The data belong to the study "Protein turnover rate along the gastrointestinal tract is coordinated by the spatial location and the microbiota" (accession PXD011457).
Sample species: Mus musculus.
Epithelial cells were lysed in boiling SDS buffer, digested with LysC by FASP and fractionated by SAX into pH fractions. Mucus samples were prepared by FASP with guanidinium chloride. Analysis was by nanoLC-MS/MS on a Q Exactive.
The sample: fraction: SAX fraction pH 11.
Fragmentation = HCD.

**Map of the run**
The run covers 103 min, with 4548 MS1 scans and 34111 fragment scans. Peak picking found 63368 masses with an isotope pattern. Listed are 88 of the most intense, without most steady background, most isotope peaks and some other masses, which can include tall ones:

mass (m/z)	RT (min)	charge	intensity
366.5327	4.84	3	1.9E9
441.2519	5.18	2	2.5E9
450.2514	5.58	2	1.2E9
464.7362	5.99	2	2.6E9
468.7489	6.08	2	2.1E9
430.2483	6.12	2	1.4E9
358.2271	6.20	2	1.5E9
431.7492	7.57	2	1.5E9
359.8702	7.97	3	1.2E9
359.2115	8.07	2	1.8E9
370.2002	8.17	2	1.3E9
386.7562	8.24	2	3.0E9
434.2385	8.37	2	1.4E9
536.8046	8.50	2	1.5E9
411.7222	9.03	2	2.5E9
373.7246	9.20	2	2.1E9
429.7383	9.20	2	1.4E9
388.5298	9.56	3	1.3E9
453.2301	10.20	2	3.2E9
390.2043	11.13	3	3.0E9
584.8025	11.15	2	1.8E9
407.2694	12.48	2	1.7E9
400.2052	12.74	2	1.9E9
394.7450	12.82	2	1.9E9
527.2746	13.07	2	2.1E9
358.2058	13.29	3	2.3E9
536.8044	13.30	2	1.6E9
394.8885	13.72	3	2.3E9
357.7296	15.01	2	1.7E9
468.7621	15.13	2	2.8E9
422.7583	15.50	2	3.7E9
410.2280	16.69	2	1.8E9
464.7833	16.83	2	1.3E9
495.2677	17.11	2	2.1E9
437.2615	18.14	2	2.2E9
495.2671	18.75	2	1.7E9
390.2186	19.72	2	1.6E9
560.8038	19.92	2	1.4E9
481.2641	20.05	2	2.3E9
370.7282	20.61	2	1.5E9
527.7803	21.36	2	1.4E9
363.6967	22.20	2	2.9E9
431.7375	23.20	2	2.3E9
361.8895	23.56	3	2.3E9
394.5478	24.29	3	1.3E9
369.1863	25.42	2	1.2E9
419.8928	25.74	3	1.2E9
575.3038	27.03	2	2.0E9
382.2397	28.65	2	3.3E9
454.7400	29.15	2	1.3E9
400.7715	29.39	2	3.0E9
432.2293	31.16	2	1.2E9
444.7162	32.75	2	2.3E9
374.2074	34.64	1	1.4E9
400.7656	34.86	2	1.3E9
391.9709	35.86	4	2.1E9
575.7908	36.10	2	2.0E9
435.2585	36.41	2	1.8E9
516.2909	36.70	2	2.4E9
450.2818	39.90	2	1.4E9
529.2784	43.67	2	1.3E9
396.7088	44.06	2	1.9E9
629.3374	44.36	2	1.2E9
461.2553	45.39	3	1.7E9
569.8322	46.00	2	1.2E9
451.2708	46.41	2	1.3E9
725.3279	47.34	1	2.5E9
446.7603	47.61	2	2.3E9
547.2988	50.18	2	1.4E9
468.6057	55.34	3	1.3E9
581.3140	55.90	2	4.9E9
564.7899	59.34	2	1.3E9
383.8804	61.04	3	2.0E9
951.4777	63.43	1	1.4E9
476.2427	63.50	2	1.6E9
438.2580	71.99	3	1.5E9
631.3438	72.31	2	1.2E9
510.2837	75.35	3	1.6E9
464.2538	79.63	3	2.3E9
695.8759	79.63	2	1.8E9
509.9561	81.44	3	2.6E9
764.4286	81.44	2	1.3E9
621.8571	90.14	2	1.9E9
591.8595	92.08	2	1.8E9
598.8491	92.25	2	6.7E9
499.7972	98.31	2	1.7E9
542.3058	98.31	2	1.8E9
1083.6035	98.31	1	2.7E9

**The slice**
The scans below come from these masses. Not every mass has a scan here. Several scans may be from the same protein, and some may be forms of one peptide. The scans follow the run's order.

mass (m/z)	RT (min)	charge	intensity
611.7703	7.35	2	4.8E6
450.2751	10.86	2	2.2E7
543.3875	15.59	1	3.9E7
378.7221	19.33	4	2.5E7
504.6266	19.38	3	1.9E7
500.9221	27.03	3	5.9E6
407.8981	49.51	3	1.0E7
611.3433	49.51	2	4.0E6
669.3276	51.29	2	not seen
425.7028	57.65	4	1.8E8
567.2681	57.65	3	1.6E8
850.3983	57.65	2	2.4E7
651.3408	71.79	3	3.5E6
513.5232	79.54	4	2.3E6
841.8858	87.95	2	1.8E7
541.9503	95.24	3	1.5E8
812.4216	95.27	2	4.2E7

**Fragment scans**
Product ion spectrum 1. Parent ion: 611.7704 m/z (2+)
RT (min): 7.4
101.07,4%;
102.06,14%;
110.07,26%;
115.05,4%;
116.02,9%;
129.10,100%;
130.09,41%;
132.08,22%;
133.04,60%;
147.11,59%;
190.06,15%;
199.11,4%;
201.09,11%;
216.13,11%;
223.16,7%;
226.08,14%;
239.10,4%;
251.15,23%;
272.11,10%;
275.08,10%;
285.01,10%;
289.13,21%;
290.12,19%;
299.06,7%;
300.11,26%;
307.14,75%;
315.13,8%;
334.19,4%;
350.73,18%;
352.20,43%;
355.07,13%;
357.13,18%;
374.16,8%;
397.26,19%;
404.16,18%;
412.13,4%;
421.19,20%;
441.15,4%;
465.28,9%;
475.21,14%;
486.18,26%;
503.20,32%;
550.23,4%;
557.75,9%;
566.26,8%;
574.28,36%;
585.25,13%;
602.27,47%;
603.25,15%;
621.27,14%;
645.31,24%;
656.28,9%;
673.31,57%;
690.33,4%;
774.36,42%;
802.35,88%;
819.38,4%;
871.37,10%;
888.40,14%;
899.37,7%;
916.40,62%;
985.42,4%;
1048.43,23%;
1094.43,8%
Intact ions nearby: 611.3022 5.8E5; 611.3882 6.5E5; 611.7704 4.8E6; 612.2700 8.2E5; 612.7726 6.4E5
Peptide matches:
1. (+57.02)-C(+57.02)REVAENC(+57.02)K	moderate, 75%
From: Isocitrate dehydrogenase [NAD] subunit alpha, mitochondrial (Idh3a, Q9D6R2), if the peptide is right
Peaks accounted for:
m/z 102.06: imm. E
m/z 129.10: y1-H2O+
m/z 130.09: y1-NH3+
m/z 133.04: imm. C(cam)
m/z 147.11: y1+
m/z 190.06: a1+
m/z 201.09: AE internal
m/z 275.08: NC(+57.02) internal
m/z 289.13: y2-H2O+
m/z 290.12: y2-NH3+
m/z 307.14: y2+
m/z 315.13: AEN internal
m/z 357.13: b2-NH3+
m/z 374.16: b2+
m/z 404.16: y3-NH3+
m/z 421.19: y3+
m/z 475.21: a3+
m/z 486.18: b3-NH3+
m/z 503.20: b3+
m/z 550.23: y4+
m/z 574.28: a4+
m/z 585.25: b4-NH3+
m/z 602.27: b4+
m/z 603.25: precursor-NH3++
m/z 621.27: y5+
m/z 645.31: a5+
m/z 656.28: b5-NH3+
m/z 673.31: b5+
m/z 774.36: a6+
m/z 802.35: b6+
m/z 888.40: a7+
m/z 899.37: b7-NH3+
m/z 916.40: b7+

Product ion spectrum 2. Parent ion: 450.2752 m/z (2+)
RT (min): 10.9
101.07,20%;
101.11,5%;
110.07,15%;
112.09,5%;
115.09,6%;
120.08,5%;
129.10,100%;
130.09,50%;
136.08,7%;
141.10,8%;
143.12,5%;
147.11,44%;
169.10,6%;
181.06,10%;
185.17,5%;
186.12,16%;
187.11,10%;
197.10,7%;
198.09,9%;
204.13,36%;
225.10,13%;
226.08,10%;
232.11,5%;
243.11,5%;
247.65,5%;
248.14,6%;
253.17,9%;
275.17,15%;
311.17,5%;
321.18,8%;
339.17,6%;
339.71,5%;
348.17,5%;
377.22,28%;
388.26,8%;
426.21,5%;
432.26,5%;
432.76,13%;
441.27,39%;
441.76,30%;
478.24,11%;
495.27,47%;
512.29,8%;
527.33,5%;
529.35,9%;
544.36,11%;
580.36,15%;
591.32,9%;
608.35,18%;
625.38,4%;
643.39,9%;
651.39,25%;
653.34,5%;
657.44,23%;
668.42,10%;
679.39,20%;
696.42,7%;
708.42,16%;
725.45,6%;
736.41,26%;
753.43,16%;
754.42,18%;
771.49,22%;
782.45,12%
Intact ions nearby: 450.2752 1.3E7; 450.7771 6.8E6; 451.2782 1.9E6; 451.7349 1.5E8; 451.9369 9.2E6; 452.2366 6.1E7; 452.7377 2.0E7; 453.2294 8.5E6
Peptide matches:
1. QNLRLAGK	very strong, 99%
From: Lysophosphatidylserine lipase ABHD12 (Abhd12, Q99LR1)
Peaks accounted for:
m/z 101.07: a1+
m/z 101.11: imm. K
m/z 112.09: imm. R-NH3
m/z 129.10: y1-H2O+
m/z 130.09: y1-NH3+
m/z 147.11: y1+
m/z 186.12: y2-H2O+
m/z 187.11: y2-NH3+
m/z 204.13: y2+
m/z 225.10: b2-H2O+
m/z 226.08: b2-NH3+
m/z 243.11: b2+
m/z 247.65: b4-H2O++
m/z 248.14: b4-NH3++
m/z 275.17: y3+
m/z 339.17: b3-NH3+
m/z 339.71: b6-H2O++
m/z 377.22: b7++
m/z 388.26: y4+
m/z 441.27: precursor-H2O++
m/z 441.76: precursor-NH3++
m/z 495.27: b4-NH3+
m/z 512.29: b4+
m/z 527.33: y5-NH3+
m/z 544.36: y5+
m/z 608.35: b5-NH3+
m/z 625.38: b5+
m/z 657.44: y6+
m/z 668.42: a6+
m/z 679.39: b6-NH3+
m/z 696.42: b6+
m/z 725.45: a7+
m/z 736.41: b7-NH3+
m/z 753.43: b7+
m/z 771.49: y7+

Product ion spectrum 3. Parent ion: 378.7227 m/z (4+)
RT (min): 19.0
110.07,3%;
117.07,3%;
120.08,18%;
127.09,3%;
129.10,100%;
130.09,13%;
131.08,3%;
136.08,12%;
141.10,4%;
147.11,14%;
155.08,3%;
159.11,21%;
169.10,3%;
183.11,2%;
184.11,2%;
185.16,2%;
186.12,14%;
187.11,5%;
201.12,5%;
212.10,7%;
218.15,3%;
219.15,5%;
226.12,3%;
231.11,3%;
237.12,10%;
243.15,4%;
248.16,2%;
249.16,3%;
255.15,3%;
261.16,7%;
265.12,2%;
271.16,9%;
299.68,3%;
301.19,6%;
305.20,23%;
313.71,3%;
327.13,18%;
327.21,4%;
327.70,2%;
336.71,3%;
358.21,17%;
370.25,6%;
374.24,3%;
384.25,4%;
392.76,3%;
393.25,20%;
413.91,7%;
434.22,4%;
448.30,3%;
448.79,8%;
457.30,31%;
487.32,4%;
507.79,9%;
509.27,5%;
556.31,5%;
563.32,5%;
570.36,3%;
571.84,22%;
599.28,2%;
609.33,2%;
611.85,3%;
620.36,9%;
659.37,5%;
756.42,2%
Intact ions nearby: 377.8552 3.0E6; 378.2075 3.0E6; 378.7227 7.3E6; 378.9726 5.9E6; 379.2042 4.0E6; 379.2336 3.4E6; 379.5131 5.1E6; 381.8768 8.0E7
Peptide matches:
1. SGKPGGDVRERIIK	strong, 90%
From: Succinyl-CoA:3-ketoacid coenzyme A transferase 1, mitochondrial (Oxct1, Q9D0K2)
Peaks accounted for:
m/z 117.07: a2+
m/z 129.10: y1-H2O+
m/z 130.09: y1-NH3+
m/z 147.11: y1+
m/z 212.10: PGG internal
m/z 255.15: b3-H2O+
m/z 305.20: y7+++
m/z 327.13: PGGD internal
m/z 413.91: y11+++
m/z 448.30: y7-H2O++
m/z 448.79: y7-NH3++
m/z 457.30: y7++
m/z 563.32: y10-NH3++
m/z 571.84: y10++
m/z 599.28: b7+
m/z 611.85: y11-NH3++
m/z 620.36: y11++

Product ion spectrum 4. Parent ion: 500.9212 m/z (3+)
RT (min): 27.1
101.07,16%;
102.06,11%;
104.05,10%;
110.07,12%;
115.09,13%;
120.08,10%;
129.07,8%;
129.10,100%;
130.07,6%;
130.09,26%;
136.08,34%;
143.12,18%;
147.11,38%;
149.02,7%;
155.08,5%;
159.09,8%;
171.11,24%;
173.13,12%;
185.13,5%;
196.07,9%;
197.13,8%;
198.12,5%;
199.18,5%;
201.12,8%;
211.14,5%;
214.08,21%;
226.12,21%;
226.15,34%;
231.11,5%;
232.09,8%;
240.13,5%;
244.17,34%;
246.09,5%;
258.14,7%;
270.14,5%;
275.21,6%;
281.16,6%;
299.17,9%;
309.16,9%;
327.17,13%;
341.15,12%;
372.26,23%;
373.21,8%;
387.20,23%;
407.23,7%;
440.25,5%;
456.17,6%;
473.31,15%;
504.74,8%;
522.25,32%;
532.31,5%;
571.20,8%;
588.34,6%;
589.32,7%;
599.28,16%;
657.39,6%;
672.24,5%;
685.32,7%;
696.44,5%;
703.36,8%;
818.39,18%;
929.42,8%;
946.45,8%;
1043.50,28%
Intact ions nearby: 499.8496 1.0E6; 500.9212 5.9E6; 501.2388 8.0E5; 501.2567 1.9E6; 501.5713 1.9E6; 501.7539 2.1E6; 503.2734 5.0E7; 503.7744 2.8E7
Peptide matches:
1. LGSSLPQDDDTPKK	very strong, 99%
From: Transforming acidic coiled-coil-containing protein 2 (Tacc2, Q9JJG0)
Peaks accounted for:
m/z 101.07: imm. Q
m/z 129.10: y1-H2O+
m/z 130.09: y1-NH3+
m/z 143.12: a2+
m/z 147.11: y1+
m/z 171.11: b2+
m/z 214.08: GSS-H2O internal
m/z 232.09: GSS internal
m/z 240.13: b3-H2O+
m/z 258.14: b3+
m/z 275.21: y2+
m/z 327.17: b4-H2O+
m/z 341.15: PQD internal
m/z 372.26: y3+
m/z 440.25: b5-H2O+
m/z 456.17: PQDD internal
m/z 473.31: y4+
m/z 522.25: y9++
m/z 571.20: PQDDD internal
m/z 588.34: y5+
m/z 672.24: PQDDDT internal
m/z 703.36: y6+
m/z 818.39: y7+
m/z 929.42: y8-NH3+
m/z 946.45: y8+
m/z 1043.50: y9+

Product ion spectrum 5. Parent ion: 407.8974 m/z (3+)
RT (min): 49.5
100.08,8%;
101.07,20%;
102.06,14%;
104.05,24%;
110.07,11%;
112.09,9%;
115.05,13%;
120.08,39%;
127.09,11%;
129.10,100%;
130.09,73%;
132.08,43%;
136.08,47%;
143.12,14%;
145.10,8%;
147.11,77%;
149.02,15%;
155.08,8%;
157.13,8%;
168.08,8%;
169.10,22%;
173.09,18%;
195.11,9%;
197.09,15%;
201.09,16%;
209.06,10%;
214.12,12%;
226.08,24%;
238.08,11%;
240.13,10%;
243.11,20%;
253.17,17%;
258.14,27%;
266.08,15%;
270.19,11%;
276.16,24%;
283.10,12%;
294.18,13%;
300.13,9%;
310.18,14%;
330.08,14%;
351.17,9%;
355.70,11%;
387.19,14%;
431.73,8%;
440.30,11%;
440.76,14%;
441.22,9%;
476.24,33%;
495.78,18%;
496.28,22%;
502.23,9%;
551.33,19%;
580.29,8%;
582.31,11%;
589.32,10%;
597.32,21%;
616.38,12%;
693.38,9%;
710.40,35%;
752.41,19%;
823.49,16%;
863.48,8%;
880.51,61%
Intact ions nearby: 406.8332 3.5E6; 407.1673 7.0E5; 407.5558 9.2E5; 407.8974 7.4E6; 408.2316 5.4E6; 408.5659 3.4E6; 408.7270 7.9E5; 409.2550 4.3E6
Peptide matches:
1. VNQGLIRMYK	very strong, 99%
From: Serine/threonine-protein phosphatase 2A activator (Ptpa, P58389)
Peaks accounted for:
m/z 101.07: imm. Q
m/z 104.05: imm. M
m/z 112.09: imm. R-NH3
m/z 129.10: y1-H2O+
m/z 130.09: y1-NH3+
m/z 136.08: imm. Y
m/z 147.11: y1+
m/z 197.09: b2-NH3+
m/z 214.12: b2+
m/z 300.13: NQG internal
m/z 310.18: y2+
m/z 355.70: y5++
m/z 440.30: GLIR internal
m/z 440.76: y7++
m/z 441.22: y3+
m/z 496.28: y8-NH3++
m/z 580.29: y4-NH3+
m/z 597.32: y4+
m/z 693.38: y5-NH3+
m/z 710.40: y5+
m/z 823.49: y6+
m/z 863.48: y7-NH3+
m/z 880.51: y7+

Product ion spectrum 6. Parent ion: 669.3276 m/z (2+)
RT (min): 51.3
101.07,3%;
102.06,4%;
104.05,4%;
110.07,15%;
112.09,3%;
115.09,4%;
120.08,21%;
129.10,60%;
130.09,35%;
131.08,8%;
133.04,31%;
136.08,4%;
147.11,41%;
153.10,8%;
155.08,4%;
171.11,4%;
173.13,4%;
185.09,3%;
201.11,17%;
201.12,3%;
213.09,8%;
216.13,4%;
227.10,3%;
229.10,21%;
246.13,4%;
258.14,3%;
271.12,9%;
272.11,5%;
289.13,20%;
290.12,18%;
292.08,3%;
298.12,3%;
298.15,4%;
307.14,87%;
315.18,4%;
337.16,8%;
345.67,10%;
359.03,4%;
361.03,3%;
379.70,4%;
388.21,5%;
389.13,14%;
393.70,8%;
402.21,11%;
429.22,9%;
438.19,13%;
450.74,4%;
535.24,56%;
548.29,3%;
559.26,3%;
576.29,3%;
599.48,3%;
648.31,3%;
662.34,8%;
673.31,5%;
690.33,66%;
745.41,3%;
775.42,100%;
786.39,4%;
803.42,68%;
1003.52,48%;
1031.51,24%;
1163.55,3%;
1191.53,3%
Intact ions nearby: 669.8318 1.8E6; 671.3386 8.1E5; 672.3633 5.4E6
Peptide matches:
1. SARNFNLPMC(+57.02)K	very strong, 99%
From: Succinyl-CoA:3-ketoacid coenzyme A transferase 1, mitochondrial (Oxct1, Q9D0K2)
Peaks accounted for:
m/z 104.05: imm. M
m/z 112.09: imm. R-NH3
m/z 120.08: imm. F
m/z 129.10: y1-H2O+
m/z 130.09: y1-NH3+
m/z 131.08: a2+
m/z 133.04: imm. C(cam)
m/z 147.11: y1+
m/z 201.11: PM-CO internal
m/z 229.10: PM internal
m/z 289.13: y2-H2O+
m/z 290.12: y2-NH3+
m/z 292.08: MC(+57.02) internal
m/z 298.15: b3-NH3+
m/z 307.14: y2+
m/z 315.18: b3+
m/z 337.16: b6-NH3++
m/z 345.67: b6++
m/z 389.13: PMC(+57.02) internal
m/z 393.70: b7-NH3++
m/z 402.21: b7++
m/z 429.22: b4+
m/z 438.19: y3+
m/z 450.74: b8++
m/z 535.24: y4+
m/z 548.29: a5+
m/z 559.26: b5-NH3+
m/z 576.29: b5+
m/z 662.34: a6+
m/z 673.31: b6-NH3+
m/z 690.33: b6+
m/z 775.42: a7+
m/z 786.39: b7-NH3+
m/z 803.42: b7+
m/z 1003.52: a9+
m/z 1031.51: b9+
m/z 1163.55: a10+
m/z 1191.53: b10+

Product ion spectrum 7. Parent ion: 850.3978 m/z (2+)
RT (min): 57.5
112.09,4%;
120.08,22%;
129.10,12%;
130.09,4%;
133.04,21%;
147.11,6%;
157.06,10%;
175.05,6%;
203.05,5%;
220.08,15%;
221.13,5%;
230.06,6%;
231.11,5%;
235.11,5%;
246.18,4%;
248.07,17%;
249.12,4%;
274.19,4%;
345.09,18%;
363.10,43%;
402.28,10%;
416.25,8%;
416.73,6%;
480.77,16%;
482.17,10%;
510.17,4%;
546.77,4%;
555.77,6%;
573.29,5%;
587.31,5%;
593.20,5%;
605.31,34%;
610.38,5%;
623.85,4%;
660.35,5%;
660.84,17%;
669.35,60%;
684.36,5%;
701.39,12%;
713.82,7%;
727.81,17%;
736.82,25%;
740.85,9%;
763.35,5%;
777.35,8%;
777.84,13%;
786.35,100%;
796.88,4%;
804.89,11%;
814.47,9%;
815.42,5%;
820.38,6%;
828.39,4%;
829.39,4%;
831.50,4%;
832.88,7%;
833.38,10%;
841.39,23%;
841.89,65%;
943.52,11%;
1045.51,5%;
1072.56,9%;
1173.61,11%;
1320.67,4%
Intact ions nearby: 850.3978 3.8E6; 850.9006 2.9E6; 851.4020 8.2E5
Peptide matches:
1. C(+57.02)SDFTEEIC(+57.02)RRVK	very strong, 99%
From: Isocitrate dehydrogenase [NAD] subunit alpha, mitochondrial (Idh3a, Q9D6R2)
Peaks accounted for:
m/z 112.09: imm. R-NH3
m/z 120.08: imm. F
m/z 129.10: y1-H2O+
m/z 130.09: y1-NH3+
m/z 133.04: a1+
m/z 147.11: y1+
m/z 220.08: a2+
m/z 221.13: FT-CO internal
m/z 230.06: b2-H2O+
m/z 231.11: FT-H2O internal
m/z 246.18: y2+
m/z 248.07: b2+
m/z 249.12: FT internal
m/z 345.09: b3-H2O+
m/z 363.10: b3+
m/z 402.28: y3+
m/z 416.25: y6++
m/z 480.77: y7++
m/z 482.17: a4+
m/z 510.17: b4+
m/z 587.31: y9-NH3++
m/z 593.20: b5-H2O+
m/z 660.35: y10-H2O++
m/z 660.84: y10-NH3++
m/z 669.35: y10++
m/z 701.39: y5-NH3+
m/z 727.81: b11++
m/z 777.35: b12++
m/z 814.47: y6-NH3+
m/z 831.50: y6+
m/z 841.39: precursor-H2O++
m/z 841.89: precursor-NH3++
m/z 943.52: y7-NH3+
m/z 1072.56: y8-NH3+
m/z 1173.61: y9-NH3+
m/z 1320.67: y10-NH3+

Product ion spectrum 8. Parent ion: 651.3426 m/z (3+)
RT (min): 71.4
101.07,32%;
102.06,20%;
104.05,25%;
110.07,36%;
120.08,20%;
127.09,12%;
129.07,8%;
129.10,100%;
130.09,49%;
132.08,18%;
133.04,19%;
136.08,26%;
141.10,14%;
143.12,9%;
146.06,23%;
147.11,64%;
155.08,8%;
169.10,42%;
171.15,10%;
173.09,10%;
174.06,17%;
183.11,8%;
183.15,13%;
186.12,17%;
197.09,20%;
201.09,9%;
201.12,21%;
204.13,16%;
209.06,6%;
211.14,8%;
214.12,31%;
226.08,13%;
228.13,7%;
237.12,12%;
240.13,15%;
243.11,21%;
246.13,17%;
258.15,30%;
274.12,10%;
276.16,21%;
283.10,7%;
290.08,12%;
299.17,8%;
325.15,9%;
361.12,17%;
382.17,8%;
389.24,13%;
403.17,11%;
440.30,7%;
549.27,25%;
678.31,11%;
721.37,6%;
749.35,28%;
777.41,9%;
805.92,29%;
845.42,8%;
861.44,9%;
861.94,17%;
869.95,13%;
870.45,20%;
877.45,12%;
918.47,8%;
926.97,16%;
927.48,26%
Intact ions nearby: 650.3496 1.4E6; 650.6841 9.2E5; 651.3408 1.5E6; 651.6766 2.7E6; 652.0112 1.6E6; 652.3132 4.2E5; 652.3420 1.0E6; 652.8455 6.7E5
Relative to scan 5, this peptide measures about 730.34 Da heavier. The peaks in common include scan 5's b2+ and y1+. Moved by the same mass, divided by the ion's charge: scan 5's y7++ to 805.92 (y13++ here).
Peptide matches:
1. VNQGLIRMYKAEC(+57.02)LEK	very strong, 99%
From: Serine/threonine-protein phosphatase 2A activator (Ptpa, P58389)
Peaks accounted for:
m/z 101.07: imm. Q
m/z 102.06: imm. E
m/z 104.05: imm. M
m/z 129.10: y1-H2O+
m/z 130.09: y1-NH3+
m/z 133.04: imm. C(cam)
m/z 136.08: imm. Y
m/z 147.11: y1+
m/z 186.12: a2+
m/z 197.09: b2-NH3+
m/z 214.12: b2+
m/z 258.15: y2-H2O+
m/z 276.16: y2+
m/z 299.17: QGL internal
m/z 325.15: b3-NH3+
m/z 361.12: AEC(+57.02) internal
m/z 382.17: b4-NH3+
m/z 389.24: y3+
m/z 403.17: EC(+57.02)L internal
m/z 440.30: GLIR internal
m/z 549.27: y4+
m/z 678.31: y5+
m/z 749.35: y6+
m/z 777.41: y12++
m/z 805.92: y13++
m/z 861.44: y14-NH3++
m/z 861.94: y14-NH3++ isotope
m/z 869.95: y14++
m/z 870.45: y14++ isotope
m/z 877.45: y7+
m/z 918.47: y15-NH3++
m/z 926.97: y15++
m/z 927.48: y15++ isotope

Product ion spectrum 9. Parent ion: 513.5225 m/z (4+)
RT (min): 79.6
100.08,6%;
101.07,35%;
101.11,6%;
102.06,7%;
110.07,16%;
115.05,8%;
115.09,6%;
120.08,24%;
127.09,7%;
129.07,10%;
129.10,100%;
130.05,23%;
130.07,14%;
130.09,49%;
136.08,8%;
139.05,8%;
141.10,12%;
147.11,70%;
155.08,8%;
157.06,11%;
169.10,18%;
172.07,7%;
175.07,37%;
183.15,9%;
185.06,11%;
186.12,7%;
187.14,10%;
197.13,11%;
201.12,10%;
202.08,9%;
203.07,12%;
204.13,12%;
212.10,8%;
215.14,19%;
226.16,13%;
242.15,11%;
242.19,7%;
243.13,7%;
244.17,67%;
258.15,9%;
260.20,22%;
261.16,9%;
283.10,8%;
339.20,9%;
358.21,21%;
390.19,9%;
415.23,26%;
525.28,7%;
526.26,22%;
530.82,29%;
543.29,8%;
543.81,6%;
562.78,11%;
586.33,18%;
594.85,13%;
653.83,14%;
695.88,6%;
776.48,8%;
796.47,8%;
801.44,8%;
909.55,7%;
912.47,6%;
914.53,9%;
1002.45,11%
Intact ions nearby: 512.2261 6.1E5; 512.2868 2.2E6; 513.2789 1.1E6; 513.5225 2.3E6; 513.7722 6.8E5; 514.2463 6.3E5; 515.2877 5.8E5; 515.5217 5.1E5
Peptide matches:
1. APIQWEERNVTAIQGPGGK	strong, 90%
From: Isocitrate dehydrogenase [NAD] subunit alpha, mitochondrial (Idh3a, Q9D6R2)
Peaks accounted for:
m/z 101.07: imm. Q
m/z 101.11: imm. K
m/z 102.06: imm. E
m/z 129.10: y1-H2O+
m/z 130.09: y1-NH3+
m/z 141.10: a2+
m/z 147.11: y1+
m/z 169.10: b2+
m/z 186.12: y2-H2O+
m/z 204.13: y2+
m/z 212.10: GPG internal
m/z 261.16: y3+
m/z 339.20: PIQ internal
m/z 358.21: y4+
m/z 415.23: y5+
m/z 525.28: PIQW internal
m/z 526.26: y6-NH3+
m/z 543.29: y6+
m/z 562.78: b9++
m/z 653.83: b11-H2O++

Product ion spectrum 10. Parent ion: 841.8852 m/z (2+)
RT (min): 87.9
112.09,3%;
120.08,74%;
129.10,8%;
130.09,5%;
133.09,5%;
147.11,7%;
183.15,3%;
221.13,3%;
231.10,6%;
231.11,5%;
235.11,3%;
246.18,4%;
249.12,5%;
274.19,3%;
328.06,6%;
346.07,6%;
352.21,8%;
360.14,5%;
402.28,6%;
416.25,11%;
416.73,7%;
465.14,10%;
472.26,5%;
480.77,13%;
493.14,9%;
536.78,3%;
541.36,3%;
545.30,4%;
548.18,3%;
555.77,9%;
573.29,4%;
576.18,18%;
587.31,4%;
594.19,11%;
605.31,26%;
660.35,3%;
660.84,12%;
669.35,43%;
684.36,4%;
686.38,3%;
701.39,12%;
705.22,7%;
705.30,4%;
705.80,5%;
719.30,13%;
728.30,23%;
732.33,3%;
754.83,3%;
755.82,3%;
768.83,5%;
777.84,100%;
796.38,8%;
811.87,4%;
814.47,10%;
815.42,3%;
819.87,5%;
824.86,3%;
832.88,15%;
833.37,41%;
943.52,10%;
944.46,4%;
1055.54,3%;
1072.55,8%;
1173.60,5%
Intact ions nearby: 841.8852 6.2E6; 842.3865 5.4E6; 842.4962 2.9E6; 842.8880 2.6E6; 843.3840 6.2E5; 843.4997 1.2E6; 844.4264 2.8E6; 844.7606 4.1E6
Relative to scan 7, the neutral mass is about 17.03 Da lighter. Recurring here: that scan's y1+, y2+, y3+, y6++, y7++ and y10++. Shifted by that mass, divided by the ion's charge: scan 7's b3+ to 346.07, b4+ to 493.14, b11++ to 719.30, b12++ to 768.83.
Peptide matches:
1. C(+39.99)SDFTEEIC(+57.02)RRVK	moderate, 70%
From: Isocitrate dehydrogenase [NAD] subunit alpha, mitochondrial (Idh3a, Q9D6R2), if the peptide is right
Peaks accounted for:
m/z 112.09: imm. R-NH3
m/z 120.08: imm. F
m/z 129.10: y1-H2O+
m/z 130.09: y1-NH3+
m/z 147.11: y1+
m/z 221.13: FT-CO internal
m/z 231.10: TE internal
m/z 231.11: FT-H2O internal
m/z 246.18: y2+
m/z 249.12: FT internal
m/z 328.06: b3-H2O+
m/z 346.07: b3+
m/z 360.14: TEE internal
m/z 402.28: y3+
m/z 416.25: y6++
m/z 465.14: a4+
m/z 472.26: y7-NH3++
m/z 480.77: y7++
m/z 493.14: b4+
m/z 536.78: y8-NH3++
m/z 541.36: y4-NH3+
m/z 545.30: y8++
m/z 576.18: b5-H2O+
m/z 587.31: y9-NH3++
m/z 594.19: b5+
m/z 660.35: y10-H2O++
m/z 660.84: y10-NH3++
m/z 669.35: y10++
m/z 701.39: y5-NH3+
m/z 705.22: b6-H2O+
m/z 719.30: b11++
m/z 768.83: b12++
m/z 814.47: y6-NH3+
m/z 832.88: precursor-H2O++
m/z 833.37: precursor-NH3++
m/z 943.52: y7-NH3+
m/z 1072.55: y8-NH3+
m/z 1173.60: y9-NH3+

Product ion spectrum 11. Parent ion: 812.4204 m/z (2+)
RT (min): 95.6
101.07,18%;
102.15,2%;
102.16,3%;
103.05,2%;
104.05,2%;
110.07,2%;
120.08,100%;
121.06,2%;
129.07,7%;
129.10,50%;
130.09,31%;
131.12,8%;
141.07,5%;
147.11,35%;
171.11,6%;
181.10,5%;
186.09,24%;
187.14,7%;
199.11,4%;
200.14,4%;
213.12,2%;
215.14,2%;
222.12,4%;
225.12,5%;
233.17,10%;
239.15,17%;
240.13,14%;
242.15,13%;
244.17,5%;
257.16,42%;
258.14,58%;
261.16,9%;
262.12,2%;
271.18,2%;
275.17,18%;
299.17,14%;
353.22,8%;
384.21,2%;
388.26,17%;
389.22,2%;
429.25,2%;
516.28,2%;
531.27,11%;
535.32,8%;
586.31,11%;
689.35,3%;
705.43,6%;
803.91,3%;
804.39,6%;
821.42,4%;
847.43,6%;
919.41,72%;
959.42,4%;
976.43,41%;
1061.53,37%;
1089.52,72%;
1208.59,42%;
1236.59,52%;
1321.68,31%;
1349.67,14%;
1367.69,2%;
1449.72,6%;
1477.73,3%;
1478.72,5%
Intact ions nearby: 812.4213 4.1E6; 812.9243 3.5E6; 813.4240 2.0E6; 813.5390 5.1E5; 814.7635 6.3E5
Peptide matches:
1. ANIMRMSDGLFLQK	very strong, 99%
From: Isocitrate dehydrogenase [NAD] subunit alpha, mitochondrial (Idh3a, Q9D6R2)
Peaks accounted for:
m/z 101.07: imm. Q
m/z 104.05: imm. M
m/z 120.08: imm. F
m/z 129.10: y1-H2O+
m/z 130.09: y1-NH3+
m/z 147.11: y1+
m/z 171.11: GL internal
m/z 186.09: b2+
m/z 233.17: LF-CO internal
m/z 242.15: LQ internal
m/z 257.16: y2-H2O+
m/z 258.14: y2-NH3+
m/z 261.16: LF internal
m/z 271.18: a3+
m/z 275.17: y2+
m/z 299.17: b3+
m/z 388.26: y3+
m/z 389.22: FLQ internal
m/z 535.32: y4+
m/z 586.31: b5+
m/z 705.43: y6+
m/z 803.91: precursor-NH3++
m/z 804.39: b7+
m/z 919.41: b8+
m/z 976.43: b9+
m/z 1061.53: a10+
m/z 1089.52: b10+
m/z 1208.59: a11+
m/z 1236.59: b11+
m/z 1321.68: a12+
m/z 1349.67: b12+
m/z 1477.73: b13+

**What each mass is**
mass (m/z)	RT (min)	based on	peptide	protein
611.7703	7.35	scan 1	(+57.02)-C(+57.02)REVAENC(+57.02)K (uncertain)	Idh3a, if the peptide is right
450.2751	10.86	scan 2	QNLRLAGK	Abhd12
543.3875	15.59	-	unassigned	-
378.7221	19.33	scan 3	SGKPGGDVRERIIK	Oxct1
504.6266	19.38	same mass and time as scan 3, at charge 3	SGKPGGDVRERIIK	Oxct1
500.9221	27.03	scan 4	LGSSLPQDDDTPKK	Tacc2
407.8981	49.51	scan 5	VNQGLIRMYK	Ptpa
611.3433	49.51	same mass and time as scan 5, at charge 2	VNQGLIRMYK	Ptpa
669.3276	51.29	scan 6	SARNFNLPMC(+57.02)K	Oxct1
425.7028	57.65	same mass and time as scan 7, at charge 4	C(+57.02)SDFTEEIC(+57.02)RRVK	Idh3a
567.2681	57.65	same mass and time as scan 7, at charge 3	C(+57.02)SDFTEEIC(+57.02)RRVK	Idh3a
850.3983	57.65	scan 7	C(+57.02)SDFTEEIC(+57.02)RRVK	Idh3a
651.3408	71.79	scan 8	VNQGLIRMYKAEC(+57.02)LEK	Ptpa
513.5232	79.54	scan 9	APIQWEERNVTAIQGPGGK	Idh3a
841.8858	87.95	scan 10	C(+39.99)SDFTEEIC(+57.02)RRVK (uncertain)	Idh3a, if the peptide is right
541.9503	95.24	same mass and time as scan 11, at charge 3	ANIMRMSDGLFLQK	Idh3a
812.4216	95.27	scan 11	ANIMRMSDGLFLQK	Idh3a

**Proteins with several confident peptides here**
- Scans 3 and 6: 2 peptides of Succinyl-CoA:3-ketoacid coenzyme A transferase 1, mitochondrial (Oxct1, Q9D0K2). These scans cover residues 226-236 and 294-307 of its 520 residues.
- Scans 5 and 8: 2 peptides of Serine/threonine-protein phosphatase 2A activator (Ptpa, P58389). These scans cover residues 287-302 of its 323 residues.
- Scans 7, 9 and 11: 3 peptides of Isocitrate dehydrogenase [NAD] subunit alpha, mitochondrial (Idh3a, Q9D6R2). These scans cover residues 59-77, 201-214 and 351-363 of its 366 residues. Scans 1 and 10 may belong here too.